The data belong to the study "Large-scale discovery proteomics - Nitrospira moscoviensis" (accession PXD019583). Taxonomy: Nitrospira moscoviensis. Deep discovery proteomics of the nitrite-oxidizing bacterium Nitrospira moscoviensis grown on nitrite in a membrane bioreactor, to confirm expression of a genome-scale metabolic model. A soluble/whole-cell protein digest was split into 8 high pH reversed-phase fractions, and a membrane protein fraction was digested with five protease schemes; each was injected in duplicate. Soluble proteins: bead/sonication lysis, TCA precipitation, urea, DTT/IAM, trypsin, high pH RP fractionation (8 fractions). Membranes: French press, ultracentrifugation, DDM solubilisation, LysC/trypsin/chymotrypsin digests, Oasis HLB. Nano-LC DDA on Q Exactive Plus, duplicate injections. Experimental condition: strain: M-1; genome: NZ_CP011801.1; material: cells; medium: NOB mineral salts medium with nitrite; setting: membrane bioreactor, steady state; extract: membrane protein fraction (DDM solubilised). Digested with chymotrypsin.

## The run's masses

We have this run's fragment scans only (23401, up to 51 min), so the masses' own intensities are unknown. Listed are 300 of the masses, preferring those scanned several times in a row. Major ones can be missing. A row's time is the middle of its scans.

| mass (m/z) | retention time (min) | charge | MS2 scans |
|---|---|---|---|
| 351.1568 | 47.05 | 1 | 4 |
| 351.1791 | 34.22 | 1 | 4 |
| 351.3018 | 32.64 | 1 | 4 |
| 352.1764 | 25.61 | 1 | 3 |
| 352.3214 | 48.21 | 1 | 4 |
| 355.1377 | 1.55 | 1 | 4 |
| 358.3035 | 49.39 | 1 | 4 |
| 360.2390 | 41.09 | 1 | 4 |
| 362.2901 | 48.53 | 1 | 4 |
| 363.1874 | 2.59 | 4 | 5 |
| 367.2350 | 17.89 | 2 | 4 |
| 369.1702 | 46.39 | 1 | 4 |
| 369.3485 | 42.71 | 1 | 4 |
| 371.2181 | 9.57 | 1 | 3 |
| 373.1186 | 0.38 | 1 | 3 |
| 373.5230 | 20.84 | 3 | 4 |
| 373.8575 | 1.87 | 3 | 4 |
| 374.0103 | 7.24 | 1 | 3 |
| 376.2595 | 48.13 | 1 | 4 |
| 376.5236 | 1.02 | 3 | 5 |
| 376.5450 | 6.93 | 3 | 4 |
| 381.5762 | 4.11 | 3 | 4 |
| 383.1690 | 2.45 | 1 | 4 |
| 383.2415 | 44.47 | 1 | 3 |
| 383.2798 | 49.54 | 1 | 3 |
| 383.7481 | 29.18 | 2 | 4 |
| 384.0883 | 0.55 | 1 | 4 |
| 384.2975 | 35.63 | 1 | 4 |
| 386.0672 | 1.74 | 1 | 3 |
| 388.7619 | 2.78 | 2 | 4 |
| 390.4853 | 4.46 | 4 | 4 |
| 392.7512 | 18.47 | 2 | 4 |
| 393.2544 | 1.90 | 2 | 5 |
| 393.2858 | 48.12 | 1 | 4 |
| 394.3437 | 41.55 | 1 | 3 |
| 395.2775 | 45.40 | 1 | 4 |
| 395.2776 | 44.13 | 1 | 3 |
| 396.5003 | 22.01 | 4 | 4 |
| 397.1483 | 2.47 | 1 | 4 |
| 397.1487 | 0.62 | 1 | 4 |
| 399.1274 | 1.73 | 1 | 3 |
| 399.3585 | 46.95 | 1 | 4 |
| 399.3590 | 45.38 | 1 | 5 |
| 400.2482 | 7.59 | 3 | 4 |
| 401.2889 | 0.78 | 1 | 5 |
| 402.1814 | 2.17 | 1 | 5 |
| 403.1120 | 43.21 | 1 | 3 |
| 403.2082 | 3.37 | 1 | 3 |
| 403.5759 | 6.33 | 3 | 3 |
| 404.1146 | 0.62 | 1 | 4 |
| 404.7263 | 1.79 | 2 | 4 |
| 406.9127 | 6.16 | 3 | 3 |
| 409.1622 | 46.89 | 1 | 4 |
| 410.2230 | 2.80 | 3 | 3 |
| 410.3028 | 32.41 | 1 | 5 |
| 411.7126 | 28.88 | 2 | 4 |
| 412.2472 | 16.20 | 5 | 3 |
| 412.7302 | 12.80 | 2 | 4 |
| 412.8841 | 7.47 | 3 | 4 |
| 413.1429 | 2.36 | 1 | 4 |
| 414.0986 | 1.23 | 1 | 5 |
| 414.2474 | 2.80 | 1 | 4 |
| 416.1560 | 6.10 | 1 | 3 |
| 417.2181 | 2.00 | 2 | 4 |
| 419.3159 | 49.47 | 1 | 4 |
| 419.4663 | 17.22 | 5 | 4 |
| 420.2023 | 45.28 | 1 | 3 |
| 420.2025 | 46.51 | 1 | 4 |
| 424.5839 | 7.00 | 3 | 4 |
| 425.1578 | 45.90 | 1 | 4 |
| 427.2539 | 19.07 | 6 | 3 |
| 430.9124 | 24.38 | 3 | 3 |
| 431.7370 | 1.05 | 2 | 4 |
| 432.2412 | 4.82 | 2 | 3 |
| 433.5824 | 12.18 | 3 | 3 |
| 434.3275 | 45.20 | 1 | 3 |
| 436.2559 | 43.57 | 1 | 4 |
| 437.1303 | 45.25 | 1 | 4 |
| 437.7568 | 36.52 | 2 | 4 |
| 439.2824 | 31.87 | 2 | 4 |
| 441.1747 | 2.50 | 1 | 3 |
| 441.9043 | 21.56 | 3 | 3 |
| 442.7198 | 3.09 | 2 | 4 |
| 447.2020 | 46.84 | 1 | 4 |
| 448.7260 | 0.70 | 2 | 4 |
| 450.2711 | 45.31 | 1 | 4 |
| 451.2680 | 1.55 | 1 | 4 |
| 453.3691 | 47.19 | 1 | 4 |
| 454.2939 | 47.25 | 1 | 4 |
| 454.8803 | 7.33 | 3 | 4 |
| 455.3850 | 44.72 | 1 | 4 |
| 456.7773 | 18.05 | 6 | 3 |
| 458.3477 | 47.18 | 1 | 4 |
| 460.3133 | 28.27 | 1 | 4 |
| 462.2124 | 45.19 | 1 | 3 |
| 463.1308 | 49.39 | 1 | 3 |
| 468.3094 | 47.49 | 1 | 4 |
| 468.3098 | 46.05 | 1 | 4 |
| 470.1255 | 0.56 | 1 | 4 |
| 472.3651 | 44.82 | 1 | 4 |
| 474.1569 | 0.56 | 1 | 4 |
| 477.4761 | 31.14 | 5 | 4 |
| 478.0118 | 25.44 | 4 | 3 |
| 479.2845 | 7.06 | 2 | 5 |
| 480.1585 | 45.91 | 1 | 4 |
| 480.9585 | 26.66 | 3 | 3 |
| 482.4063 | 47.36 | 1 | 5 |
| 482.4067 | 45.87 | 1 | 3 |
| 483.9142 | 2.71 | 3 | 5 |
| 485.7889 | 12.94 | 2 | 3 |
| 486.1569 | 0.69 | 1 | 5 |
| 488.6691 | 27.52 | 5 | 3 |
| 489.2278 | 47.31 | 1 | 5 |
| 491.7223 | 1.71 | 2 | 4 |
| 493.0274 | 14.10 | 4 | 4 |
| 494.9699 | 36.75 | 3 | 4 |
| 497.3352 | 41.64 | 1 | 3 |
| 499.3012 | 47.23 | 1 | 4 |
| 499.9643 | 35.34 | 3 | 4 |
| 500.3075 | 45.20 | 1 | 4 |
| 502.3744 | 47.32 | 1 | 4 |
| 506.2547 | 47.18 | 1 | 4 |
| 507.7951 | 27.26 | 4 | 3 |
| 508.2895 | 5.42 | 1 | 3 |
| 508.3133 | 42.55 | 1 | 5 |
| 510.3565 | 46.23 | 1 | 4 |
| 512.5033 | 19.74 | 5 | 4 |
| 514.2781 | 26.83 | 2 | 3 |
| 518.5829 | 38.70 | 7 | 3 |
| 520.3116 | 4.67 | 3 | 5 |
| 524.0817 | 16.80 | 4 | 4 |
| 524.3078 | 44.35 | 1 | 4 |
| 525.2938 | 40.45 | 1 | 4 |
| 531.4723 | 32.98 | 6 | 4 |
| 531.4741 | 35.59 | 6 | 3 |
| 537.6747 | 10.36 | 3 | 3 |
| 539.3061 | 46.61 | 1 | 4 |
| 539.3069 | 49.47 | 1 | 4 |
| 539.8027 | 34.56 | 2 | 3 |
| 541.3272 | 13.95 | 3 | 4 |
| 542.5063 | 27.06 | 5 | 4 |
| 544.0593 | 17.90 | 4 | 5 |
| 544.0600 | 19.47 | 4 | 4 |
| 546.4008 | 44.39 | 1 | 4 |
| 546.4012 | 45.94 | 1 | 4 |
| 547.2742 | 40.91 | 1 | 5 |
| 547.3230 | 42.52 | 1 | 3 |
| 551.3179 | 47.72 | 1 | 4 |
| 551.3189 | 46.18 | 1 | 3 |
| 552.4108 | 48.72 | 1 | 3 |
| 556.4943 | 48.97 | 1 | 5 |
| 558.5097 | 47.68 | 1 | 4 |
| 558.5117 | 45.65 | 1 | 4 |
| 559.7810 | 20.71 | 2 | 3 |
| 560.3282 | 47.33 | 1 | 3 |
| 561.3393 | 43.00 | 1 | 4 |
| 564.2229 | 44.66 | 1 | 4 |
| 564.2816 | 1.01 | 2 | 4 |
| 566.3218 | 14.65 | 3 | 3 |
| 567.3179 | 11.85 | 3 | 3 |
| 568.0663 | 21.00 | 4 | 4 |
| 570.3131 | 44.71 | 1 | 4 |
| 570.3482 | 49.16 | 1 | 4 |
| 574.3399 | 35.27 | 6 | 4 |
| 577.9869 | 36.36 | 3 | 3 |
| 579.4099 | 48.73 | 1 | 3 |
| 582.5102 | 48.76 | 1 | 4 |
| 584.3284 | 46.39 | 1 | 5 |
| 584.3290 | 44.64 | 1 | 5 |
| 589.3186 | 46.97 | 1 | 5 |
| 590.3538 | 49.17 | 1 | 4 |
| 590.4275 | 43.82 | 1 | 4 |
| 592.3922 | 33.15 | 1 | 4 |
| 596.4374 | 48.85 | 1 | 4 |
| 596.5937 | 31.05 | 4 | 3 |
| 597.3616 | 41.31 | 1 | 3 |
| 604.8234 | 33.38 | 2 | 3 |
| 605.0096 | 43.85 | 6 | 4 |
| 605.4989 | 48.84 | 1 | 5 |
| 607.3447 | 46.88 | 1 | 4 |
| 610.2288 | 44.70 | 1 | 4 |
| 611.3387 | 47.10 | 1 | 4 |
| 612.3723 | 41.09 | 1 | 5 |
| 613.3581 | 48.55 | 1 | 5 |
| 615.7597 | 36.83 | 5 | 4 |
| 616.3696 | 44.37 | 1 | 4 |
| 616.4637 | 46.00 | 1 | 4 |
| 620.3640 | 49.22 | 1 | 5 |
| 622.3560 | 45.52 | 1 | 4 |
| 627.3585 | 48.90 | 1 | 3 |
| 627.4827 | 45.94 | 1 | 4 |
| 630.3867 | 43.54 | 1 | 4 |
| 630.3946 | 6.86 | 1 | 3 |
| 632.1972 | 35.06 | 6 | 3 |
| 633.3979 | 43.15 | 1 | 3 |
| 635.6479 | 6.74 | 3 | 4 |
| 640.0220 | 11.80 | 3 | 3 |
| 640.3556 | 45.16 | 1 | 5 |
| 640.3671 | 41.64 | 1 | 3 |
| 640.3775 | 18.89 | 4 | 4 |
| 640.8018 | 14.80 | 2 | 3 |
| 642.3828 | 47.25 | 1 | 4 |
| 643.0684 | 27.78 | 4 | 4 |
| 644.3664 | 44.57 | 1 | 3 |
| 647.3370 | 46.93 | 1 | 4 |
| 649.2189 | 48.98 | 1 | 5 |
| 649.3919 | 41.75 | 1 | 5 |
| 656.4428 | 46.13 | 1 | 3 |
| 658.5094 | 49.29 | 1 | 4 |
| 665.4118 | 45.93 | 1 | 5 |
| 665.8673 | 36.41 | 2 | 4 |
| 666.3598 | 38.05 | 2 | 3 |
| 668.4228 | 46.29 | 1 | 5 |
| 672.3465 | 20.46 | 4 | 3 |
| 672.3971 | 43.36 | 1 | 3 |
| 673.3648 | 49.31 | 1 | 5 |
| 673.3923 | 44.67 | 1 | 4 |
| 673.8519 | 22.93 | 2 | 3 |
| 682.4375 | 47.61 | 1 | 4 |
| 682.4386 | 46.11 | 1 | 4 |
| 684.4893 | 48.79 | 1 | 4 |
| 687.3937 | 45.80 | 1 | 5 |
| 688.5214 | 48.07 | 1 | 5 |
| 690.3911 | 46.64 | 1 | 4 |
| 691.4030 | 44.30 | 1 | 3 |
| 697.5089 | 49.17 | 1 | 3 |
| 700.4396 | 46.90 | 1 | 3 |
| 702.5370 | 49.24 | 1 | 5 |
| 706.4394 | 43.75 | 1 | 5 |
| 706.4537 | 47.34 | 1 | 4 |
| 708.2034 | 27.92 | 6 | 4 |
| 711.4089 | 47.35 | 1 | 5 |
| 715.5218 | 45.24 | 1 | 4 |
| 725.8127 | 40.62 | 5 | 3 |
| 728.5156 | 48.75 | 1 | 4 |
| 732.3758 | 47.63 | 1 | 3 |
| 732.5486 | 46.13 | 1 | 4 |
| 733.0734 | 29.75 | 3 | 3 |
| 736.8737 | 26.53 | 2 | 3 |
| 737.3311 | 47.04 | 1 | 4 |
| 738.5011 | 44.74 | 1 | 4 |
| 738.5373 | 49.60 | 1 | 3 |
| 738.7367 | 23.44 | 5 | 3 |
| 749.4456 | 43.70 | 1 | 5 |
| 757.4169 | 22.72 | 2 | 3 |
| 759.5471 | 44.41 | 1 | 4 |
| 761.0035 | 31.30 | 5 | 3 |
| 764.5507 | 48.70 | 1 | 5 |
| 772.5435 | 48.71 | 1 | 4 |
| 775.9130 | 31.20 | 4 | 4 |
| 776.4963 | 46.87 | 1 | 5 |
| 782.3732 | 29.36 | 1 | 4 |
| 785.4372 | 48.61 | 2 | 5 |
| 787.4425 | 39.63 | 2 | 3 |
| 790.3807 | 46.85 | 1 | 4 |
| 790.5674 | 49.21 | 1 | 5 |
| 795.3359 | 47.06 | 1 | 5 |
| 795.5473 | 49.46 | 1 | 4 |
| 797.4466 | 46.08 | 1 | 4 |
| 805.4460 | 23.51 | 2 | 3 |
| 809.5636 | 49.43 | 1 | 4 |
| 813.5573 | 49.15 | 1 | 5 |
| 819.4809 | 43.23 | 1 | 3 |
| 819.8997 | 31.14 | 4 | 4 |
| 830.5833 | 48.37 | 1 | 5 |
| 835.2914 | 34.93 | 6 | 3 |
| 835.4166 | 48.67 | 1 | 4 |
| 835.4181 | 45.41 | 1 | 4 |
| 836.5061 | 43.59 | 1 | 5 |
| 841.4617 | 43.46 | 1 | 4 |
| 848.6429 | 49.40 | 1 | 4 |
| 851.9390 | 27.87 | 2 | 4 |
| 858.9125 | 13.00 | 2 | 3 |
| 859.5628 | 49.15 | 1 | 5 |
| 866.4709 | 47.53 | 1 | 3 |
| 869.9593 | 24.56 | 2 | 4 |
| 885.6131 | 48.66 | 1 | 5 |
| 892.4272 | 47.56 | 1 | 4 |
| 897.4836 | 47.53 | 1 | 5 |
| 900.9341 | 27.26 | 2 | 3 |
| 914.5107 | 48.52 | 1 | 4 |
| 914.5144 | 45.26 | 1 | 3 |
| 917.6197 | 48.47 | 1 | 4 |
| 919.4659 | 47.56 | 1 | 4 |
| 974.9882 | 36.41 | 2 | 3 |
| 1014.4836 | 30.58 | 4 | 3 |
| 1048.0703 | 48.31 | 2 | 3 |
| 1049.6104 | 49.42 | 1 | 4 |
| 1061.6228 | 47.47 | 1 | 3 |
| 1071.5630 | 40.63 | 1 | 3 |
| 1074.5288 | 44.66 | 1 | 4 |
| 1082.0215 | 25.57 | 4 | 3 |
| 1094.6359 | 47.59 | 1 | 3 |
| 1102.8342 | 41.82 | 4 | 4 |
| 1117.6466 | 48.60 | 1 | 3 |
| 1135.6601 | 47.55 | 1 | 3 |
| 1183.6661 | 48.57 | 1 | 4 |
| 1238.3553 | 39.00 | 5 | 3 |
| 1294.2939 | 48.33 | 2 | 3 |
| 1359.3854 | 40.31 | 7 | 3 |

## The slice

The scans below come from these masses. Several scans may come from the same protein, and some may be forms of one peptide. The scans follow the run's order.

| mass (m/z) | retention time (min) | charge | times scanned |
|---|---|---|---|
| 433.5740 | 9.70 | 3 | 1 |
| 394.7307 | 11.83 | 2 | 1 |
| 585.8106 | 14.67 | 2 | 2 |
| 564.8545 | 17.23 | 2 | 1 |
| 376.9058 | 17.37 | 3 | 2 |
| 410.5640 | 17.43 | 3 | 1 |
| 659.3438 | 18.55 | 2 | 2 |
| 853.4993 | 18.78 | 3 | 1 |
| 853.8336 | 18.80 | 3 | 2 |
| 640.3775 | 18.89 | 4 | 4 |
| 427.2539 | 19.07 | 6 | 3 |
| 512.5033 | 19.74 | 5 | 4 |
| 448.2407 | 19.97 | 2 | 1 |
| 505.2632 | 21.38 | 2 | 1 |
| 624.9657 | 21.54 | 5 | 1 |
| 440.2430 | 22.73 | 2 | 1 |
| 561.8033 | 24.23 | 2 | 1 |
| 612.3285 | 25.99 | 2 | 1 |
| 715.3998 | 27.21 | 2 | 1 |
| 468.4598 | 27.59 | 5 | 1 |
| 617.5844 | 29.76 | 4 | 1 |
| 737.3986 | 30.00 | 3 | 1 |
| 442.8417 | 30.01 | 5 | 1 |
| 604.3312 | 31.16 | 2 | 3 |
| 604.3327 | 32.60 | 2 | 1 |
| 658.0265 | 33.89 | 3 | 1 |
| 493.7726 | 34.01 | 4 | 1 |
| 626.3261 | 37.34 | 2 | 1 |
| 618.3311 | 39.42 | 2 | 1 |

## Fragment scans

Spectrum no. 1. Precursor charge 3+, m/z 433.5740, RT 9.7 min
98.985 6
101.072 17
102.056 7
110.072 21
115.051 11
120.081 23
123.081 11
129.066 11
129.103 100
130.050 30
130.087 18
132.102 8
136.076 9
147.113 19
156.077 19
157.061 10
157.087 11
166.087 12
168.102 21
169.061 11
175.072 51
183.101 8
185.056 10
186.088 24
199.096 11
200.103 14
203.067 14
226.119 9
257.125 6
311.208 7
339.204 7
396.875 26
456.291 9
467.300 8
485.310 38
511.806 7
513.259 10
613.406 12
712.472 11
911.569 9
Labelled peaks: 147.113 -> y1 | 485.310 -> y5 | 613.406 -> y6 | 712.472 -> y7 | 911.569 -> y9 | 456.291 -> y9^2 | 203.067 -> b2 | 129.103 -> y1-H2O | 130.087 -> y1-NH3 | 511.806 -> y10-NH3^2 | 185.056 -> b2-H2O | 175.072 -> a2 | 226.119 -> internal PAG | 257.125 -> internal GQA | 339.204 -> internal PAGL | 101.072 -> Q immonium
Leading candidate: DSGQAQVKPAGLK
Confidence: 99%
Alternatives: none found
Source protein: OmpA-like domain-containing protein (NITMOv2_2507, A0A0K2GD97)

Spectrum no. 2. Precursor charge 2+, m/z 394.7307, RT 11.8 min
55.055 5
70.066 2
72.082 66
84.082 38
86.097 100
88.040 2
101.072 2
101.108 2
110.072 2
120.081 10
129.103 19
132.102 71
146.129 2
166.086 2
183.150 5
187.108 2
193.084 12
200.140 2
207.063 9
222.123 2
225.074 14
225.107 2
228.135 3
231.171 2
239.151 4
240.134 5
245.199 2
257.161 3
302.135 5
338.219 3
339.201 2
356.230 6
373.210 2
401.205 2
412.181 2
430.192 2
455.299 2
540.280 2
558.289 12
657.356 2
Labelled peaks: 132.102 -> y1 | 231.171 -> y2 | 257.161 -> b2 | 356.230 -> b3 | 558.289 -> b5 | 657.356 -> b6 | 239.151 -> b2-H2O | 240.134 -> b2-NH3 | 338.219 -> b3-H2O | 339.201 -> b3-NH3 | 540.280 -> b5-H2O | 101.108 -> a1 | 187.108 -> internal VS | 200.140 -> internal QV-CO | 228.135 -> internal QV | 302.135 -> internal VSD | 401.205 -> internal VSDV | 430.192 -> internal QVSD | 72.082 -> V immonium | 84.082 -> K-NH3 immonium | 86.097 -> L/I immonium | 88.040 -> D immonium | 101.072 -> Q immonium
Leading candidate: KQVSDVL
Confidence: 65%
Alternatives: none found
Source protein: OmpA-like domain-containing protein (NITMOv2_2507, A0A0K2GD97), if the peptide is right

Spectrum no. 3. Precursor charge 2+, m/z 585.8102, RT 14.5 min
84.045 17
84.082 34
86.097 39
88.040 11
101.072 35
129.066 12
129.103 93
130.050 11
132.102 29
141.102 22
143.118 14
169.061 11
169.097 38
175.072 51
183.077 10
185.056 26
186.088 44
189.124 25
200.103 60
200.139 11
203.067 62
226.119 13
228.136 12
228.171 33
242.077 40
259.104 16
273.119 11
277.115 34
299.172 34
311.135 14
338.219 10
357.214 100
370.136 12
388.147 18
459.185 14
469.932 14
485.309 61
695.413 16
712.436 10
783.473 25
Compared with scan 1, the neutral mass is about 128.09 Da lighter. The peaks in common include scan 1's b2. Moved by the same mass: that scan's y5 to 357.214 (y4 here), y6 to 485.309 (y5 here), y9 to 783.473 (y8 here).
Labelled peaks: 132.102 -> y1 | 189.124 -> y2 | 357.214 -> y4 | 485.309 -> y5 | 712.436 -> y7 | 783.473 -> y8 | 203.067 -> b2 | 388.147 -> b4 | 459.185 -> b5 | 695.413 -> y7-NH3 | 185.056 -> b2-H2O | 242.077 -> b3-H2O | 370.136 -> b4-H2O | 88.040 -> a1 | 175.072 -> a2 | 129.066 -> internal AG | 141.102 -> internal PA-CO | 169.097 -> internal PA | 186.088 -> internal GQ | 200.103 -> internal QA | 200.139 -> internal QV-CO | 226.119 -> internal PAG | 228.136 -> internal QV | 228.171 -> internal VK | 273.119 -> internal SGQ | 299.172 -> internal AQV | 84.045 -> Q-NH3 immonium | 84.082 -> K-NH3 immonium | 86.097 -> L/I immonium | 101.072 -> Q immonium
Leading candidate: DSGQAQVKPAGL
Confidence: 99%
Alternatives: none found
Source protein: OmpA-like domain-containing protein (NITMOv2_2507, A0A0K2GD97)

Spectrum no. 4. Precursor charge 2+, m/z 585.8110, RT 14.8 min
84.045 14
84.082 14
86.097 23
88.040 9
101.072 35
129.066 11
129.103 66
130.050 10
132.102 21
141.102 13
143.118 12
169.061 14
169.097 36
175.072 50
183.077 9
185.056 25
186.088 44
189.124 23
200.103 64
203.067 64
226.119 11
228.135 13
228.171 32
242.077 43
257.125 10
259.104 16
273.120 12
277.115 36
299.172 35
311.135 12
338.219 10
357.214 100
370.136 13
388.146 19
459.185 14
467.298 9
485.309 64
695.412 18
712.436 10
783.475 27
The same precursor as scan 3 and at about the same time. Shared peaks include that scan's b4, b5, y1, y2, y4, y5, y7 and y8.
Labelled peaks: 132.102 -> y1 | 189.124 -> y2 | 357.214 -> y4 | 485.309 -> y5 | 712.436 -> y7 | 783.475 -> y8 | 203.067 -> b2 | 388.146 -> b4 | 459.185 -> b5 | 695.412 -> y7-NH3 | 185.056 -> b2-H2O | 242.077 -> b3-H2O | 370.136 -> b4-H2O | 88.040 -> a1 | 175.072 -> a2 | 129.066 -> internal AG | 141.102 -> internal PA-CO | 169.097 -> internal PA | 186.088 -> internal GQ | 200.103 -> internal QA | 226.119 -> internal PAG | 228.135 -> internal QV | 228.171 -> internal VK | 257.125 -> internal GQA | 273.120 -> internal SGQ | 299.172 -> internal AQV | 84.045 -> Q-NH3 immonium | 84.082 -> K-NH3 immonium | 86.097 -> L/I immonium | 101.072 -> Q immonium
Leading candidate: DSGQAQVKPAGL
Confidence: 99%
Alternatives: none found
Source protein: OmpA-like domain-containing protein (NITMOv2_2507, A0A0K2GD97)

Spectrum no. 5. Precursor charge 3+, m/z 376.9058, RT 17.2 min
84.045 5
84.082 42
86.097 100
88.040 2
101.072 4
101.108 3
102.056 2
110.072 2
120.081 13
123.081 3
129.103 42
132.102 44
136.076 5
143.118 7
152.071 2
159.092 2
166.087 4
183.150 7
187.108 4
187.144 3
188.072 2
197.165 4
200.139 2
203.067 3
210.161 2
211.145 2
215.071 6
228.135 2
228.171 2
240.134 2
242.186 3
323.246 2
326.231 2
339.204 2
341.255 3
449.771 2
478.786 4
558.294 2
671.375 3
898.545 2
Labelled peaks: 132.102 -> y1 | 228.171 -> b2 | 341.255 -> b3 | 898.545 -> b8 | 449.771 -> b8^2 | 210.161 -> b2-H2O | 211.145 -> b2-NH3 | 323.246 -> b3-H2O | 101.108 -> a1 | 187.108 -> internal VS | 200.139 -> internal QV-CO | 203.067 -> internal SD | 228.135 -> internal QV | 242.186 -> internal LK | 84.045 -> Q-NH3 immonium | 84.082 -> K-NH3 immonium | 86.097 -> L/I immonium | 88.040 -> D immonium | 101.072 -> Q immonium
Leading candidate: KVLKQVSDVL
Confidence: 90%
Alternatives: none found
Source protein: OmpA-like domain-containing protein (NITMOv2_2507, A0A0K2GD97)

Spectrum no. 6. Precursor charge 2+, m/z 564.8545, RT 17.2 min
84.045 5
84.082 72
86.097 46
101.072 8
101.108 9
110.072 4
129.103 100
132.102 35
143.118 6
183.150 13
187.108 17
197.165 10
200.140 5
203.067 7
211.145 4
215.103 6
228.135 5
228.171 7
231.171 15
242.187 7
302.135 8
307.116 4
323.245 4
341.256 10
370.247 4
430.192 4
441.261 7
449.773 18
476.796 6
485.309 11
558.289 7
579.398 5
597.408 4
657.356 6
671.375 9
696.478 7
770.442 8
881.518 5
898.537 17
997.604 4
Same neutral mass as scan 5, at another charge and at about the same time. The peaks in common include that scan's b2, b3, b8, b8^2 and y1.
Labelled peaks: 132.102 -> y1 | 231.171 -> y2 | 228.171 -> b2 | 341.256 -> b3 | 597.408 -> b5 | 696.478 -> b6 | 898.537 -> b8 | 449.773 -> b8^2 | 997.604 -> b9 | 770.442 -> y7-H2O | 211.145 -> b2-NH3 | 323.245 -> b3-H2O | 579.398 -> b5-H2O | 881.518 -> b8-NH3 | 441.261 -> b8-NH3^2 | 101.108 -> a1 | 302.135 -> internal VSD | 370.247 -> internal LKQ | 430.192 -> internal QVSD | 84.045 -> Q-NH3 immonium | 84.082 -> K-NH3 immonium | 86.097 -> L/I immonium | 101.072 -> Q immonium
Leading candidate: KVLKQVSDVL
Confidence: 99%
Alternatives: none found
Source protein: OmpA-like domain-containing protein (NITMOv2_2507, A0A0K2GD97)

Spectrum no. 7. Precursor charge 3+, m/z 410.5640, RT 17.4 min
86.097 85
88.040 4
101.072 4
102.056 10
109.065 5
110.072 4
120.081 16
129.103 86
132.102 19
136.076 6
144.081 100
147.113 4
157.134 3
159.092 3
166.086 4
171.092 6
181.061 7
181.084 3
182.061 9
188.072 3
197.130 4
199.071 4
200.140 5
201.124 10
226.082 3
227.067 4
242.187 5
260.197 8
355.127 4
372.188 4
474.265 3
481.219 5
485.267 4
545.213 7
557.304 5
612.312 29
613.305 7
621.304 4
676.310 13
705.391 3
Labelled peaks: 132.102 -> y1 | 260.197 -> y2 | 242.187 -> y2-H2O | 226.082 -> b2-H2O | 227.067 -> b2-NH3 | 355.127 -> b3-H2O | 101.072 -> a1 | 372.188 -> internal AKGD | 86.097 -> L/I immonium | 88.040 -> D immonium | 102.056 -> E immonium
Leading candidate: QDEIAKGDIKL
Confidence: 60%
Alternatives: none found
Source protein: OmpA-like domain-containing protein (NITMOv2_2507, A0A0K2GD97), if the peptide is right

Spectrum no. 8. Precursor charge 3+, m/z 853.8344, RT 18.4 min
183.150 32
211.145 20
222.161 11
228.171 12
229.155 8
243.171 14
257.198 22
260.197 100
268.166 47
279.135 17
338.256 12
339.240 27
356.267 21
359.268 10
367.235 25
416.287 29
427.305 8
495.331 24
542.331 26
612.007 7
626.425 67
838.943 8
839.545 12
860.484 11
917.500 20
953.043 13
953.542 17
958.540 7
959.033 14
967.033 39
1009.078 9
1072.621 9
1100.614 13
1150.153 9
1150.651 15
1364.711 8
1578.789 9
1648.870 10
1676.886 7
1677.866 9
Labelled peaks: 260.197 -> y2 | 359.268 -> y3 | 416.287 -> y4 | 626.425 -> y6 | 839.545 -> y8 | 1009.078 -> y18^2 | 257.198 -> b2 | 356.267 -> b3 | 427.305 -> b4 | 542.331 -> b5 | 860.484 -> b15^2 | 917.500 -> b16^2 | 967.033 -> b17^2 | 1100.614 -> b20^2 | 1150.153 -> b21^2 | 243.171 -> y2-NH3 | 338.256 -> b3-H2O | 339.240 -> b3-NH3 | 183.150 -> internal PI-CO | 211.145 -> internal PI | 228.171 -> internal KV | 268.166 -> internal PIG | 367.235 -> internal VPIG | 495.331 -> internal PIGVK | 1150.651 -> b21^2+i
Leading candidate: KKVADKQIRIEGHTDNVPIGVKL picked at isotope +1
Confidence: 90%
Alternatives: none found
Source protein: OmpA-like domain-containing protein (NITMOv2_2507, A0A0K2GD97)

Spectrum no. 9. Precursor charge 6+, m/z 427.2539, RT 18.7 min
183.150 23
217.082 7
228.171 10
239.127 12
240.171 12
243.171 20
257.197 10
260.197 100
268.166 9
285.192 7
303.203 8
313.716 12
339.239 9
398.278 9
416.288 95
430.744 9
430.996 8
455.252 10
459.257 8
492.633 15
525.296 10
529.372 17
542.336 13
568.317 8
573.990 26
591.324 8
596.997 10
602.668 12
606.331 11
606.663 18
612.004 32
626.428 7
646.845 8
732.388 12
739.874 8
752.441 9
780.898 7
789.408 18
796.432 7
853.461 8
Labelled peaks: 260.197 -> y2 | 416.288 -> y4 | 529.372 -> y5 | 626.428 -> y6 | 313.716 -> y6^2 | 257.197 -> b2 | 542.336 -> b5 | 752.441 -> b13^2 | 573.990 -> b15^3 | 612.004 -> b16^3 | 243.171 -> y2-NH3 | 398.278 -> y4-H2O | 240.171 -> b2-NH3 | 339.239 -> b3-NH3 | 217.082 -> internal TD | 228.171 -> internal KV | 268.166 -> internal PIG | 285.192 -> internal GVK
Leading candidate: KKVADKQIRIEGHTDNVPIGVKL
Confidence: 90%
Alternatives: none found
Source protein: OmpA-like domain-containing protein (NITMOv2_2507, A0A0K2GD97)

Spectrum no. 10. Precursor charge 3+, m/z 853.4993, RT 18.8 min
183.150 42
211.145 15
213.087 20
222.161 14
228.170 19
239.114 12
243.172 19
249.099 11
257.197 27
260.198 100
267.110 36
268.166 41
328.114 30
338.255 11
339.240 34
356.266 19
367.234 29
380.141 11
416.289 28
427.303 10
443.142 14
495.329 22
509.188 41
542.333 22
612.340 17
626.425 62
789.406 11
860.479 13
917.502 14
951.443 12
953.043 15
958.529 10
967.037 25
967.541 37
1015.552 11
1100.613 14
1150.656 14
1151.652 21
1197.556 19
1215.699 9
Same neutral mass as scan 9, in a different charge state and at about the same time. The peaks in common include that scan's b2, b5, y2, y4 and y6.
Labelled peaks: 260.198 -> y2 | 416.289 -> y4 | 626.425 -> y6 | 1151.652 -> y21^2 | 1215.699 -> y22^2 | 257.197 -> b2 | 356.266 -> b3 | 427.303 -> b4 | 542.333 -> b5 | 860.479 -> b15^2 | 917.502 -> b16^2 | 967.037 -> b17^2 | 1015.552 -> b18^2 | 1100.613 -> b20^2 | 243.172 -> y2-NH3 | 338.255 -> b3-H2O | 339.240 -> b3-NH3 | 958.529 -> b17-NH3^2 | 183.150 -> internal PI-CO | 211.145 -> internal PI | 228.170 -> internal KV | 239.114 -> internal HT | 268.166 -> internal PIG | 367.234 -> internal VPIG | 495.329 -> internal PIGVK | 967.541 -> b17^2+i
Leading candidate: KKVADKQIRIEGHTDNVPIGVKL
Confidence: 99%
Alternatives: none found
Source protein: OmpA-like domain-containing protein (NITMOv2_2507, A0A0K2GD97)

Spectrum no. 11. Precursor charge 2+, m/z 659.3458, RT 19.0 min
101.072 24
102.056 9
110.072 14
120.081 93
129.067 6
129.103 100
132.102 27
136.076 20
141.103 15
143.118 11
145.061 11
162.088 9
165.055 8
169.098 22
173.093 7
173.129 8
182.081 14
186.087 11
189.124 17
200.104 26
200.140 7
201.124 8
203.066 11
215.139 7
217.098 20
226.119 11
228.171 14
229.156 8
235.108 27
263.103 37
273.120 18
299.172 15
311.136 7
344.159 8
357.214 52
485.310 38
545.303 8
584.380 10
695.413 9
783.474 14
Compared with scan 4, this peptide measures about 147.07 Da heavier. Recurring here: scan 4's y1, y2, y4, y5 and y8.
Labelled peaks: 132.102 -> y1 | 189.124 -> y2 | 357.214 -> y4 | 485.310 -> y5 | 584.380 -> y6 | 783.474 -> y8 | 263.103 -> b2 | 695.413 -> y7-NH3 | 235.108 -> a2 | 129.067 -> internal AG | 141.103 -> internal PA-CO | 145.061 -> internal SG | 169.098 -> internal PA | 186.087 -> internal GQ | 200.104 -> internal QA | 203.066 -> internal DS | 226.119 -> internal PAG | 228.171 -> internal VK | 273.120 -> internal SGQ | 299.172 -> internal AQV | 344.159 -> internal SGQA | 101.072 -> Q immonium | 120.081 -> F immonium
Leading candidate: FDSGQAQVKPAGL
Confidence: 99%
Alternatives: none found
Source protein: OmpA-like domain-containing protein (NITMOv2_2507, A0A0K2GD97)

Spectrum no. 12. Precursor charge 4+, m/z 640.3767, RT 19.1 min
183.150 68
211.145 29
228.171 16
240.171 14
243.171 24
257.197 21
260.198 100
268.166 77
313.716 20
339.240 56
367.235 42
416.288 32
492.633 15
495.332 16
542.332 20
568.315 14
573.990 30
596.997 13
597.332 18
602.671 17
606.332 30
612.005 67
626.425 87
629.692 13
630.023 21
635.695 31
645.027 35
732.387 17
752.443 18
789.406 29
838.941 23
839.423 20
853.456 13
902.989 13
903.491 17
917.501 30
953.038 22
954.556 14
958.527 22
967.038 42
The same neutral mass as scan 10, at another charge and at about the same time. Shared peaks include scan 10's b2, b5, b16^2, b17^2, y2, y4 and y6.
Labelled peaks: 260.198 -> y2 | 416.288 -> y4 | 626.425 -> y6 | 313.716 -> y6^2 | 954.556 -> y9 | 257.197 -> b2 | 542.332 -> b5 | 752.443 -> b13^2 | 573.990 -> b15^3 | 917.501 -> b16^2 | 612.005 -> b16^3 | 967.038 -> b17^2 | 645.027 -> b17^3 | 243.171 -> y2-NH3 | 240.171 -> b2-NH3 | 339.240 -> b3-NH3 | 958.527 -> b17-NH3^2 | 183.150 -> internal PI-CO | 211.145 -> internal PI | 228.171 -> internal KV | 268.166 -> internal PIG | 367.235 -> internal VPIG | 495.332 -> internal PIGVK
Leading candidate: KKVADKQIRIEGHTDNVPIGVKL
Confidence: 90%
Alternatives: none found
Source protein: OmpA-like domain-containing protein (NITMOv2_2507, A0A0K2GD97)

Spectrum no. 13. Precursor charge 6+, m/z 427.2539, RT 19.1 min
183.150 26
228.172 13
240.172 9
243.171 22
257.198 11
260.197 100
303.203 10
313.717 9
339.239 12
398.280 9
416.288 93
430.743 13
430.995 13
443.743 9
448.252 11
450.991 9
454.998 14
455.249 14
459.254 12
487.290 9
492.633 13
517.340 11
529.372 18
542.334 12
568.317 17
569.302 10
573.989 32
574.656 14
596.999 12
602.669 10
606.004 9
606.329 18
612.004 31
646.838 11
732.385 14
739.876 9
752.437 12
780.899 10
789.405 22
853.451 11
Same precursor as scan 9 and at about the same time. Recurring here: scan 9's b5, b13^2, b15^3, b16^3, y2, y4, y5 and y6^2.
Labelled peaks: 260.197 -> y2 | 416.288 -> y4 | 529.372 -> y5 | 313.717 -> y6^2 | 257.198 -> b2 | 542.334 -> b5 | 752.437 -> b13^2 | 573.989 -> b15^3 | 612.004 -> b16^3 | 243.171 -> y2-NH3 | 398.280 -> y4-H2O | 240.172 -> b2-NH3 | 339.239 -> b3-NH3 | 228.172 -> internal KV
Leading candidate: KKVADKQIRIEGHTDNVPIGVKL
Confidence: 90%
Alternatives: none found
Source protein: OmpA-like domain-containing protein (NITMOv2_2507, A0A0K2GD97)

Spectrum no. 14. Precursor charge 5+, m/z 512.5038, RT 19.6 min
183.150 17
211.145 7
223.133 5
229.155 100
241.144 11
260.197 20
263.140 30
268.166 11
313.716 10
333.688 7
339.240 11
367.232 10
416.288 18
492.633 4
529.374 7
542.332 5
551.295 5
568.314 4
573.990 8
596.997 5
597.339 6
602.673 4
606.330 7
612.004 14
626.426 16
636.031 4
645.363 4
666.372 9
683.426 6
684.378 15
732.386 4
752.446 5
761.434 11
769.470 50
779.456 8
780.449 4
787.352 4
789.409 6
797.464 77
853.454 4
Same neutral mass as scan 9, at another charge. Recurring here: that scan's b13^2, b15^3, b16^3, y2, y4, y5, y6 and y6^2.
Labelled peaks: 260.197 -> y2 | 416.288 -> y4 | 529.374 -> y5 | 626.426 -> y6 | 313.716 -> y6^2 | 542.332 -> b5 | 752.446 -> b13^2 | 573.990 -> b15^3 | 612.004 -> b16^3 | 339.240 -> b3-NH3 | 268.166 -> internal PIG
Leading candidate: KKVADKQIRIEGHTDNVPIGVKL
Confidence: 90%
Alternatives: none found
Source protein: OmpA-like domain-containing protein (NITMOv2_2507, A0A0K2GD97)

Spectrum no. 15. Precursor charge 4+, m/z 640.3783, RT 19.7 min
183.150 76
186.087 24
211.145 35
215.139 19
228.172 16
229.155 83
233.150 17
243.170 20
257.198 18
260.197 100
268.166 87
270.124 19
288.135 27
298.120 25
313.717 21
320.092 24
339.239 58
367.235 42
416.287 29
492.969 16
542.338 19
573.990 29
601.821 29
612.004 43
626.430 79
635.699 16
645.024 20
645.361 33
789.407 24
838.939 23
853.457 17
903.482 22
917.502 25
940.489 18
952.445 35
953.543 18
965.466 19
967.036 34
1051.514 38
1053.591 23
Same neutral mass as scan 14, in a different charge state and at about the same time. Shared peaks include that scan's b15^3, b16^3, y2, y4, y6 and y6^2.
Labelled peaks: 260.197 -> y2 | 416.287 -> y4 | 626.430 -> y6 | 313.717 -> y6^2 | 257.198 -> b2 | 573.990 -> b15^3 | 917.502 -> b16^2 | 612.004 -> b16^3 | 967.036 -> b17^2 | 645.024 -> b17^3 | 243.170 -> y2-NH3 | 339.239 -> b3-NH3 | 268.166 -> internal PIG | 367.235 -> internal VPIG | 645.361 -> b17^3+i
Leading candidate: KKVADKQIRIEGHTDNVPIGVKL
Confidence: 90%
Alternatives: none found
Source protein: OmpA-like domain-containing protein (NITMOv2_2507, A0A0K2GD97)

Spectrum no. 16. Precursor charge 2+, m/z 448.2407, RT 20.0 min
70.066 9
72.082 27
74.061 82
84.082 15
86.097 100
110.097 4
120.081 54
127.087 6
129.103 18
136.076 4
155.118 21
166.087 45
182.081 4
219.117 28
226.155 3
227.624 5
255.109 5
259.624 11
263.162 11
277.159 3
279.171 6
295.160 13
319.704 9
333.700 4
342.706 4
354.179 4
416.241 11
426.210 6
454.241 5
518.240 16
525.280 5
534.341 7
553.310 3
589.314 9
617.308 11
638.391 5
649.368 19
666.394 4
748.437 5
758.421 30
Labelled peaks: 166.087 -> y1 | 279.171 -> y2 | 534.341 -> y4 | 649.368 -> y5 | 748.437 -> y6 | 518.240 -> b4 | 259.624 -> b4^2 | 617.308 -> b5 | 454.241 -> b4-CH4SO | 553.310 -> b5-CH4SO | 666.394 -> b6-CH4SO | 219.117 -> a2 | 589.314 -> a5 | 416.241 -> parent-CH4SO^2 | 72.082 -> V immonium | 86.097 -> L/I immonium | 120.081 -> F immonium
Leading candidate: M(+15.99)VDRVLF
Confidence: 99%
Alternatives: none found
Source protein: OmpA-like domain-containing protein (NITMOv2_2507, A0A0K2GD97)

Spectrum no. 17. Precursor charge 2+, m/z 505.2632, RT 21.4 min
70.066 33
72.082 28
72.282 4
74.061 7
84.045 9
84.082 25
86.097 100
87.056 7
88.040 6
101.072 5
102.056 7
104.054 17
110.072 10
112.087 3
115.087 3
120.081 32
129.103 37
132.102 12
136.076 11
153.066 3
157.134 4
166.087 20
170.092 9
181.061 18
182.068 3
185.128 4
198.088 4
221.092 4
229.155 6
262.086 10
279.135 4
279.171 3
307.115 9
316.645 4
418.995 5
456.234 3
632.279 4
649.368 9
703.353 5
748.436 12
Relative to scan 16, this peptide measures about 114.04 Da heavier. The peaks in common include scan 16's y1, y2, y5 and y6. Shifted by that mass, divided by the ion's charge: that scan's b4 to 632.279 (b5 here), b4^2 to 316.645 (b5^2 here).
Labelled peaks: 166.087 -> y1 | 279.171 -> y2 | 649.368 -> y5 | 748.436 -> y6 | 262.086 -> b2 | 632.279 -> b5 | 316.645 -> b5^2 | 198.088 -> b2-CH4SO | 87.056 -> a1 | 72.082 -> V immonium | 86.097 -> L/I immonium | 88.040 -> D immonium | 104.054 -> M immonium | 112.087 -> R-NH3 immonium | 120.081 -> F immonium
Leading candidate: NM(+15.99)VDRVLF
Confidence: 98%
Alternatives: none found
Source protein: OmpA-like domain-containing protein (NITMOv2_2507, A0A0K2GD97)

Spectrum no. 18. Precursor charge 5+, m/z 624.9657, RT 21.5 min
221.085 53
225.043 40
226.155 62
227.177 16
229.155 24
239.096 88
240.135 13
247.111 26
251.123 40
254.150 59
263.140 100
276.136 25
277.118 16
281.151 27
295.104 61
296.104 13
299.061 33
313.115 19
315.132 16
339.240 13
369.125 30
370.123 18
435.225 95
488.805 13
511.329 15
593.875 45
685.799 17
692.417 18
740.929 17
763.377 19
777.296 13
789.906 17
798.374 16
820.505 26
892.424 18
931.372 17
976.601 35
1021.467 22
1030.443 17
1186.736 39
Labelled peaks: 692.417 -> y5 | 820.505 -> y6 | 976.601 -> y8 | 488.805 -> y8^2 | 1186.736 -> y10 | 593.875 -> y10^2 | 339.240 -> b3-NH3
Leading candidate: KKVADKQIRIEGHTDNVPIGVKLREKF picked at isotope +2
Confidence: 60%
Alternatives: none found
Source protein: OmpA-like domain-containing protein (NITMOv2_2507, A0A0K2GD97), if the peptide is right

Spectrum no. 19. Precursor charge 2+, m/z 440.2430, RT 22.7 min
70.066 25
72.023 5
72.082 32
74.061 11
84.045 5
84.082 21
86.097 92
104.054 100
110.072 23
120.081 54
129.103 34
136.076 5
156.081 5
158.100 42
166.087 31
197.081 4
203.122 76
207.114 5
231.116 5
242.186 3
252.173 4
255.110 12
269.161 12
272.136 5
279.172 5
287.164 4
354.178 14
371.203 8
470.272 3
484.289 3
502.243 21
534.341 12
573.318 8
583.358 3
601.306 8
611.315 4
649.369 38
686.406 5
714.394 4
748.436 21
Relative to scan 16, this peptide measures about 16.00 Da lighter. The peaks in common include that scan's y1, y2, y4, y5 and y6. Moved by the same mass: that scan's b4 to 502.243, b5 to 601.306.
Labelled peaks: 166.087 -> y1 | 279.172 -> y2 | 534.341 -> y4 | 649.369 -> y5 | 748.436 -> y6 | 231.116 -> b2 | 502.243 -> b4 | 601.306 -> b5 | 714.394 -> b6 | 203.122 -> a2 | 573.318 -> a5 | 686.406 -> a6 | 272.136 -> internal DR | 371.203 -> internal VDR | 470.272 -> internal VDRV | 484.289 -> internal DRVL | 72.082 -> V immonium | 86.097 -> L/I immonium | 104.054 -> M immonium | 120.081 -> F immonium
Leading candidate: MVDRVLF
Confidence: 99%
Alternatives: none found
Source protein: OmpA-like domain-containing protein (NITMOv2_2507, A0A0K2GD97)

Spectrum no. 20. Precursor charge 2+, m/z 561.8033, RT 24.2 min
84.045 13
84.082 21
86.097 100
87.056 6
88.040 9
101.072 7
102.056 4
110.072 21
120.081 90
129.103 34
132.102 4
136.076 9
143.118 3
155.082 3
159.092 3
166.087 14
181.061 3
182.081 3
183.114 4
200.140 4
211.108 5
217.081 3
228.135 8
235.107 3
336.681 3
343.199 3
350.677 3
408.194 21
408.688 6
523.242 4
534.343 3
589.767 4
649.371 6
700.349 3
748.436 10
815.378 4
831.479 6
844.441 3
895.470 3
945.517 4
Compared with scan 17, the neutral mass is about 113.08 Da heavier. Shared peaks include scan 17's y1, y5 and y6.
Labelled peaks: 166.087 -> y1 | 534.343 -> y4 | 649.371 -> y5 | 748.436 -> y6 | 895.470 -> y7 | 228.135 -> b2 | 844.441 -> b7 | 831.479 -> y7-CH4SO | 945.517 -> y8-CH4SO | 211.108 -> b2-NH3 | 200.140 -> a2 | 86.097 -> L/I immonium | 87.056 -> N immonium | 88.040 -> D immonium | 120.081 -> F immonium
Leading candidate: INM(+15.99)VDRVLF
Confidence: 98%
Alternatives: none found
Source protein: OmpA-like domain-containing protein (NITMOv2_2507, A0A0K2GD97)

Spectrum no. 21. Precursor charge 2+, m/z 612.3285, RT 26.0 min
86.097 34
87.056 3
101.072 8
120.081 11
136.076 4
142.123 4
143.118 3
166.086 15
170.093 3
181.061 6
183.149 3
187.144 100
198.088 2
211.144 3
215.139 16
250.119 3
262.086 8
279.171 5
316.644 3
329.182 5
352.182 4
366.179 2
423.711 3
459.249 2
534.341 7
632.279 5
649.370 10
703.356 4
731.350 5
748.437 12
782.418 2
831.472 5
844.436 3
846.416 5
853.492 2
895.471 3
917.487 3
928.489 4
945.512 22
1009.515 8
Against scan 20, this peptide measures about 101.05 Da heavier. Recurring here: scan 20's y1, y4, y5, y6 and y7. Shifted by that mass: that scan's b2 to 329.182 (b3 here).
Labelled peaks: 166.086 -> y1 | 279.171 -> y2 | 534.341 -> y4 | 649.370 -> y5 | 748.437 -> y6 | 895.471 -> y7 | 1009.515 -> y8 | 215.139 -> b2 | 329.182 -> b3 | 846.416 -> b7 | 423.711 -> b7^2 | 831.472 -> y7-CH4SO | 945.512 -> y8-CH4SO | 782.418 -> b7-CH4SO | 187.144 -> a2 | 262.086 -> internal NM(+15.99) | 86.097 -> L/I immonium | 87.056 -> N immonium | 120.081 -> F immonium
Leading candidate: TINM(+15.99)VDRVLF
Confidence: 99%
Alternatives: none found
Source protein: OmpA-like domain-containing protein (NITMOv2_2507, A0A0K2GD97)

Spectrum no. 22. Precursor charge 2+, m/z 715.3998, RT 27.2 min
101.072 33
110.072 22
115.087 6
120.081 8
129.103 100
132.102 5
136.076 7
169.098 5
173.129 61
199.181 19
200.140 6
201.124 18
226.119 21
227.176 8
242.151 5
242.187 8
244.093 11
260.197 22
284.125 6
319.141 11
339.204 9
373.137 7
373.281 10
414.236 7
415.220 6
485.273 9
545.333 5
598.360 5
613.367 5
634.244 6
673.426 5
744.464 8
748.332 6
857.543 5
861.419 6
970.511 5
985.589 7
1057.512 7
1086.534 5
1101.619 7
Labelled peaks: 132.102 -> y1 | 260.197 -> y2 | 373.281 -> y3 | 545.333 -> y5 | 673.426 -> y6 | 744.464 -> y7 | 857.543 -> y8 | 1101.619 -> y10 | 201.124 -> b2 | 1057.512 -> b10 | 242.187 -> y2-H2O | 173.129 -> a2 | 373.137 -> internal QDE | 414.236 -> internal KGDI | 101.072 -> Q immonium
Leading candidate: SLQDEIAKGDIKL
Confidence: 99%
Alternatives: none found
Source protein: OmpA-like domain-containing protein (NITMOv2_2507, A0A0K2GD97)

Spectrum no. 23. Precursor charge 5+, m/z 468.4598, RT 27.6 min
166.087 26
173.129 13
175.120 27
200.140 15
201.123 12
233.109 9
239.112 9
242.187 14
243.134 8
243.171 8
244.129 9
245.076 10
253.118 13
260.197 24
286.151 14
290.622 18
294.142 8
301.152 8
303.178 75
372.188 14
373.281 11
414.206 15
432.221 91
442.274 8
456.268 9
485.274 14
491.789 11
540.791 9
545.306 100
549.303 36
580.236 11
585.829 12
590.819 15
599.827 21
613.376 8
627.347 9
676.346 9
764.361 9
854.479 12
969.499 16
Labelled peaks: 260.197 -> y2 | 373.281 -> y3 | 242.187 -> y2-H2O | 243.171 -> y2-NH3 | 233.109 -> b4-NH3^2 | 580.236 -> b5-NH3 | 290.622 -> b5-NH3^2 | 764.361 -> b7-NH3
Leading candidate: KTHDDLAKSLQDEIAKGDIKL
Confidence: 60%
Alternatives: none found
Source protein: OmpA-like domain-containing protein (NITMOv2_2507, A0A0K2GD97), if the peptide is right

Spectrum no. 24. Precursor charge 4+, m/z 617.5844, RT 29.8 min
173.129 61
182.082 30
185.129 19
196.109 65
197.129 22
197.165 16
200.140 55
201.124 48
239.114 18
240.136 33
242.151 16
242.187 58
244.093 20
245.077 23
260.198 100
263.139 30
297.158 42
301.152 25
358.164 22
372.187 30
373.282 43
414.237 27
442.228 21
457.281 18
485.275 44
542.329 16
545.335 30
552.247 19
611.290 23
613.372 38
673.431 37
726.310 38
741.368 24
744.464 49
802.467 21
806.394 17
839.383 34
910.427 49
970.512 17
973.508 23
Labelled peaks: 260.198 -> y2 | 373.282 -> y3 | 545.335 -> y5 | 673.431 -> y6 | 744.464 -> y7 | 611.290 -> b5 | 726.310 -> b6 | 839.383 -> b7 | 910.427 -> b8 | 741.368 -> b13^2 | 242.187 -> y2-H2O | 240.136 -> b2-H2O | 301.152 -> internal KGD | 358.164 -> internal DEI | 372.187 -> internal AKGD | 414.237 -> internal KGDI | 457.281 -> internal KSLQ
Leading candidate: (+27.99)-TKTHDDLAKSLQDEIAKGDIKL
Confidence: 40%
Alternatives: none found
Source protein: OmpA-like domain-containing protein (NITMOv2_2507, A0A0K2GD97), if the peptide is right

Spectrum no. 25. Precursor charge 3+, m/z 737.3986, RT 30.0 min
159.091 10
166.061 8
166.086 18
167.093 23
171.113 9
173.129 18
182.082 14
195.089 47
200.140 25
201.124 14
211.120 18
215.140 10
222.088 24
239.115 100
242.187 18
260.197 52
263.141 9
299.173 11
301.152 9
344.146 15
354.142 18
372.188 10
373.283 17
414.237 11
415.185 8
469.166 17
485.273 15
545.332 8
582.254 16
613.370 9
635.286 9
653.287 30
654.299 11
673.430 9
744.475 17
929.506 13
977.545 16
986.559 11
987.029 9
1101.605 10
Against scan 22, the neutral mass is about 780.39 Da heavier. Recurring here: that scan's y2, y3, y5, y6, y7 and y10.
Labelled peaks: 260.197 -> y2 | 373.283 -> y3 | 545.332 -> y5 | 673.430 -> y6 | 744.475 -> y7 | 1101.605 -> y10 | 239.115 -> b2 | 354.142 -> b3 | 469.166 -> b4 | 582.254 -> b5 | 653.287 -> b6 | 242.187 -> y2-H2O | 977.545 -> y18-H2O^2 | 635.286 -> b6-H2O | 211.120 -> a2 | 173.129 -> internal SL-CO | 200.140 -> internal AK | 201.124 -> internal SL | 301.152 -> internal KGD | 344.146 -> internal DDL | 372.188 -> internal AKGD | 414.237 -> internal KGDI | 415.185 -> internal DDLA
Leading candidate: THDDLAKSLQDEIAKGDIKL
Confidence: 99%
Alternatives: none found
Source protein: OmpA-like domain-containing protein (NITMOv2_2507, A0A0K2GD97)

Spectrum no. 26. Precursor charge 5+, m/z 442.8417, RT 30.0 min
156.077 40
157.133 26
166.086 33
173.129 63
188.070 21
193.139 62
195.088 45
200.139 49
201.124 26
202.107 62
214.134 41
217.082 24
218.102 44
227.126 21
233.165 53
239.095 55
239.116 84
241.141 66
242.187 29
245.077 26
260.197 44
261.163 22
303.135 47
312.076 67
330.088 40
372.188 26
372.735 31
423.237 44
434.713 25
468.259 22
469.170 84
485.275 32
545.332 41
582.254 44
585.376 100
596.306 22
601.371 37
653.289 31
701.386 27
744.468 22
The same neutral mass as scan 25, at another charge and at about the same time. Recurring here: that scan's b2, b4, b5, b6, y2, y5 and y7.
Labelled peaks: 260.197 -> y2 | 545.332 -> y5 | 744.468 -> y7 | 372.735 -> y7^2 | 239.116 -> b2 | 469.170 -> b4 | 582.254 -> b5 | 653.289 -> b6 | 434.713 -> b8^2 | 242.187 -> y2-H2O | 372.188 -> internal AKGD
Leading candidate: THDDLAKSLQDEIAKGDIKL
Confidence: 90%
Alternatives: none found
Source protein: OmpA-like domain-containing protein (NITMOv2_2507, A0A0K2GD97)

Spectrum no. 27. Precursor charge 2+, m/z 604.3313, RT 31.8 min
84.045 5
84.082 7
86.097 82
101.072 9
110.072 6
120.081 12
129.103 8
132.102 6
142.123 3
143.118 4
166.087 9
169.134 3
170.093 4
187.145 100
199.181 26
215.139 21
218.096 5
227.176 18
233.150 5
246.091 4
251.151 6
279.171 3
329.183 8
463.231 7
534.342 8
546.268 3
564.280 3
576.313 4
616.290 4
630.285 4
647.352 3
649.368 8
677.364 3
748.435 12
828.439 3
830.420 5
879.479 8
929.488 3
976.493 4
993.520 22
Compared with scan 21, this peptide measures about 15.99 Da lighter. The peaks in common include that scan's b2, b3, y1, y2, y4, y5 and y6. Shifted by that mass: scan 21's b7 to 830.420, y7 to 879.479, y8 to 993.520.
Labelled peaks: 166.087 -> y1 | 279.171 -> y2 | 534.342 -> y4 | 649.368 -> y5 | 748.435 -> y6 | 879.479 -> y7 | 993.520 -> y8 | 215.139 -> b2 | 329.183 -> b3 | 830.420 -> b7 | 929.488 -> b8 | 976.493 -> y8-NH3 | 187.145 -> a2 | 218.096 -> internal NM-CO | 246.091 -> internal NM | 86.097 -> L/I immonium | 120.081 -> F immonium
Leading candidate: TINMVDRVLF
Confidence: 99%
Alternatives: none found
Source protein: OmpA-like domain-containing protein (NITMOv2_2507, A0A0K2GD97)

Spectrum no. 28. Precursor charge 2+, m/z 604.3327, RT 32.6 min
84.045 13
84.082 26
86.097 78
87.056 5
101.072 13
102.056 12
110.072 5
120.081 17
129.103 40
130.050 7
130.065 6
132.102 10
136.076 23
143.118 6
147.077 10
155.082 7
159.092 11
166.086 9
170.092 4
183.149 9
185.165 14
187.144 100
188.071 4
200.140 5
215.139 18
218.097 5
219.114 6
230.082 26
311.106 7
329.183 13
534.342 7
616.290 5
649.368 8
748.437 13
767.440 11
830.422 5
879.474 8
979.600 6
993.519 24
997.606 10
Same precursor as scan 27. The peaks in common include that scan's b3, b7, y1, y4, y5, y6, y7 and y8.
Labelled peaks: 166.086 -> y1 | 534.342 -> y4 | 649.368 -> y5 | 748.437 -> y6 | 879.474 -> y7 | 993.519 -> y8 | 215.139 -> b2 | 329.183 -> b3 | 830.422 -> b7 | 187.144 -> a2 | 86.097 -> L/I immonium | 87.056 -> N immonium | 120.081 -> F immonium
Leading candidate: TINMVDRVLF
Confidence: 99%
Alternatives: none found
Source protein: OmpA-like domain-containing protein (NITMOv2_2507, A0A0K2GD97)

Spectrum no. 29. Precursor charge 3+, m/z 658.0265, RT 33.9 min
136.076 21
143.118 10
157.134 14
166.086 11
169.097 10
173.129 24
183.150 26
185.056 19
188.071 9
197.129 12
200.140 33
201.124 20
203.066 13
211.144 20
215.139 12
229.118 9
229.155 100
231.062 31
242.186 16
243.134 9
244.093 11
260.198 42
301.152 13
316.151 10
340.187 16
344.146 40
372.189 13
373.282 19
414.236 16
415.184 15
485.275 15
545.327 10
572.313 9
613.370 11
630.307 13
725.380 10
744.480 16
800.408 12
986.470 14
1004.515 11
Relative to scan 26, the neutral mass is about 238.11 Da lighter. The peaks in common include that scan's y2 and y5. Shifted by that mass: that scan's b4 to 231.062 (b2 here), b5 to 344.146 (b3 here), b6 to 415.184 (b4 here).
Labelled peaks: 260.198 -> y2 | 373.282 -> y3 | 545.327 -> y5 | 231.062 -> b2 | 344.146 -> b3 | 415.184 -> b4 | 630.307 -> b6 | 242.186 -> y2-H2O | 725.380 -> b7-H2O | 203.066 -> a2 | 316.151 -> a3 | 301.152 -> internal KGD | 372.189 -> internal AKGD | 414.236 -> internal KGDI
Leading candidate: DDLAKSLQDEIAKGDIKL
Confidence: 90%
Alternatives: none found
Source protein: OmpA-like domain-containing protein (NITMOv2_2507, A0A0K2GD97)

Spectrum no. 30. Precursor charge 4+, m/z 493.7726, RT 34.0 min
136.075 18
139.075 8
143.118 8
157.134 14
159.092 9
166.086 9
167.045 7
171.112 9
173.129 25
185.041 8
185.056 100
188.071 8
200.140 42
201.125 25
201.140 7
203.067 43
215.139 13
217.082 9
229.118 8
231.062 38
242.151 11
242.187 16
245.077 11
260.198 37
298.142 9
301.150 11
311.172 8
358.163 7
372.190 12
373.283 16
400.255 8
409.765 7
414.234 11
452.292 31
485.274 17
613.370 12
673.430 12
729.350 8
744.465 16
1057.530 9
The same neutral mass as scan 29, at another charge and at about the same time. The peaks in common include that scan's b2, y2 and y3.
Labelled peaks: 260.198 -> y2 | 373.283 -> y3 | 673.430 -> y6 | 744.465 -> y7 | 231.062 -> b2 | 242.187 -> y2-H2O | 203.067 -> a2 | 301.150 -> internal KGD | 358.163 -> internal DEI | 372.190 -> internal AKGD | 400.255 -> internal LAKS | 414.234 -> internal KGDI
Leading candidate: DDLAKSLQDEIAKGDIKL
Confidence: 90%
Alternatives: none found
Source protein: OmpA-like domain-containing protein (NITMOv2_2507, A0A0K2GD97)

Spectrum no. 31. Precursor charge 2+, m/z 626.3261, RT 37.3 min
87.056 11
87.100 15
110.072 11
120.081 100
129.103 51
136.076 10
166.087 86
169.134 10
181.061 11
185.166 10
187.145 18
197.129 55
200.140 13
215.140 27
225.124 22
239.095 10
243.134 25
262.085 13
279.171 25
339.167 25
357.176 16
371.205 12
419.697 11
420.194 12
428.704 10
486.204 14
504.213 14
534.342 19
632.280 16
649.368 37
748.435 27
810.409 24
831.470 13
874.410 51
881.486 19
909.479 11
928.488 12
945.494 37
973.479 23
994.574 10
Relative to scan 21, the neutral mass is about 28.00 Da heavier. The peaks in common include that scan's y1, y2, y4, y5 and y6. Shifted by that mass: scan 21's b2 to 243.134, b3 to 357.176, b7 to 874.410.
Labelled peaks: 166.087 -> y1 | 279.171 -> y2 | 534.342 -> y4 | 649.368 -> y5 | 748.435 -> y6 | 243.134 -> b2 | 357.176 -> b3 | 504.213 -> b4 | 874.410 -> b7 | 973.479 -> b8 | 831.470 -> y7-CH4SO | 225.124 -> b2-H2O | 339.167 -> b3-H2O | 486.204 -> b4-H2O | 810.409 -> b7-CH4SO | 428.704 -> b7-H2O^2 | 909.479 -> b8-CH4SO | 215.140 -> a2 | 262.085 -> internal NM(+15.99) | 371.205 -> internal VDR | 87.056 -> N immonium | 120.081 -> F immonium
Leading candidate: (+27.99)-TINM(+15.99)VDRVLF
Confidence: 90%
Alternatives: none found
Source protein: OmpA-like domain-containing protein (NITMOv2_2507, A0A0K2GD97)

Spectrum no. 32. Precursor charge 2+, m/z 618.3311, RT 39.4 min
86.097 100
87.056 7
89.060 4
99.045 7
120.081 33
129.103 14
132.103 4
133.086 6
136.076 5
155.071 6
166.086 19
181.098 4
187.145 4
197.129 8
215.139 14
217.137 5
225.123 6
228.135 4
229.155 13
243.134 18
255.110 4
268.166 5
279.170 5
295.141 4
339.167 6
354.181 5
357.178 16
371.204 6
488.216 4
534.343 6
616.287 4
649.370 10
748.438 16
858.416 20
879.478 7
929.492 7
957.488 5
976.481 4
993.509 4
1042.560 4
Relative to scan 31, the neutral mass is about 15.99 Da lighter. The peaks in common include scan 31's b2, b3, y1, y2, y4, y5 and y6. Moved by the same mass: that scan's b4 to 488.216, b7 to 858.416, b8 to 957.488.
Labelled peaks: 166.086 -> y1 | 279.170 -> y2 | 534.343 -> y4 | 649.370 -> y5 | 748.438 -> y6 | 879.478 -> y7 | 243.134 -> b2 | 357.178 -> b3 | 488.216 -> b4 | 858.416 -> b7 | 957.488 -> b8 | 225.123 -> b2-H2O | 339.167 -> b3-H2O | 215.139 -> a2 | 929.492 -> a8 | 228.135 -> internal IN | 371.204 -> internal VDR | 86.097 -> L/I immonium | 87.056 -> N immonium | 120.081 -> F immonium
Leading candidate: (+27.99)-TINMVDRVLF
Confidence: 85%
Alternatives: none found
Source protein: OmpA-like domain-containing protein (NITMOv2_2507, A0A0K2GD97)

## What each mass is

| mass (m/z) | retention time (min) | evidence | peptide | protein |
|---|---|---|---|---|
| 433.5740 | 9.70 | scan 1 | DSGQAQVKPAGLK | OmpA-like domain-containing protein (A0A0K2GD97) |
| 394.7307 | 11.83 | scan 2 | KQVSDVL (uncertain) | OmpA-like domain-containing protein (A0A0K2GD97), if the peptide is right |
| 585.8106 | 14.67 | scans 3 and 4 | DSGQAQVKPAGL | OmpA-like domain-containing protein (A0A0K2GD97) |
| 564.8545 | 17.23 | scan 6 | KVLKQVSDVL | OmpA-like domain-containing protein (A0A0K2GD97) |
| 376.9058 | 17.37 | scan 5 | KVLKQVSDVL | OmpA-like domain-containing protein (A0A0K2GD97) |
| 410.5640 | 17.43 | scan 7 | QDEIAKGDIKL (uncertain) | OmpA-like domain-containing protein (A0A0K2GD97), if the peptide is right |
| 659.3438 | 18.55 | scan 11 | FDSGQAQVKPAGL | OmpA-like domain-containing protein (A0A0K2GD97) |
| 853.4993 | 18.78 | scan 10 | KKVADKQIRIEGHTDNVPIGVKL | OmpA-like domain-containing protein (A0A0K2GD97) |
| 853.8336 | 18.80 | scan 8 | KKVADKQIRIEGHTDNVPIGVKL picked at isotope +1 | OmpA-like domain-containing protein (A0A0K2GD97) |
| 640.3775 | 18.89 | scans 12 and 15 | KKVADKQIRIEGHTDNVPIGVKL | OmpA-like domain-containing protein (A0A0K2GD97) |
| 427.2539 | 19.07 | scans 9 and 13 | KKVADKQIRIEGHTDNVPIGVKL | OmpA-like domain-containing protein (A0A0K2GD97) |
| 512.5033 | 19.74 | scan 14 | KKVADKQIRIEGHTDNVPIGVKL | OmpA-like domain-containing protein (A0A0K2GD97) |
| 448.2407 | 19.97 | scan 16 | M(+15.99)VDRVLF | OmpA-like domain-containing protein (A0A0K2GD97) |
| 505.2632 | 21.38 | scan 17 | NM(+15.99)VDRVLF | OmpA-like domain-containing protein (A0A0K2GD97) |
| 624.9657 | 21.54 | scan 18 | KKVADKQIRIEGHTDNVPIGVKLREKF picked at isotope +2 (uncertain) | OmpA-like domain-containing protein (A0A0K2GD97), if the peptide is right |
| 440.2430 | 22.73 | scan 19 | MVDRVLF | OmpA-like domain-containing protein (A0A0K2GD97) |
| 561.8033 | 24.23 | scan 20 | INM(+15.99)VDRVLF | OmpA-like domain-containing protein (A0A0K2GD97) |
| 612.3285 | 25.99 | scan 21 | TINM(+15.99)VDRVLF | OmpA-like domain-containing protein (A0A0K2GD97) |
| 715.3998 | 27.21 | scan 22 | SLQDEIAKGDIKL | OmpA-like domain-containing protein (A0A0K2GD97) |
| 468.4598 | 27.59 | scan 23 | KTHDDLAKSLQDEIAKGDIKL (uncertain) | OmpA-like domain-containing protein (A0A0K2GD97), if the peptide is right |
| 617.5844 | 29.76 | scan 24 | (+27.99)-TKTHDDLAKSLQDEIAKGDIKL (only a guess) | OmpA-like domain-containing protein (A0A0K2GD97), if the peptide is right |
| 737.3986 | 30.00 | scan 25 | THDDLAKSLQDEIAKGDIKL | OmpA-like domain-containing protein (A0A0K2GD97) |
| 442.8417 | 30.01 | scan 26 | THDDLAKSLQDEIAKGDIKL | OmpA-like domain-containing protein (A0A0K2GD97) |
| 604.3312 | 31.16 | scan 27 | TINMVDRVLF | OmpA-like domain-containing protein (A0A0K2GD97) |
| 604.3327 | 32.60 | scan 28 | TINMVDRVLF | OmpA-like domain-containing protein (A0A0K2GD97) |
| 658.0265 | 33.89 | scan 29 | DDLAKSLQDEIAKGDIKL | OmpA-like domain-containing protein (A0A0K2GD97) |
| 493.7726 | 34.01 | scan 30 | DDLAKSLQDEIAKGDIKL | OmpA-like domain-containing protein (A0A0K2GD97) |
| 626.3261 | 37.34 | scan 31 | (+27.99)-TINM(+15.99)VDRVLF | OmpA-like domain-containing protein (A0A0K2GD97) |
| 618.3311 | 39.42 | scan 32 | (+27.99)-TINMVDRVLF | OmpA-like domain-containing protein (A0A0K2GD97) |

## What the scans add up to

- Scans 1, 3, 4, 5, 6, 8, 9, 10, 11, 12, 13, 14, 15, 16, 17, 19, 20, 21, 22, 25, 26, 27, 28, 29, 30, 31 and 32: 12 peptides of OmpA-like domain-containing protein (NITMOv2_2507, A0A0K2GD97). These scans cover residues 356-375 and 383-437 of its 513 residues. Scans 2, 7, 18, 23 and 24 may belong here too.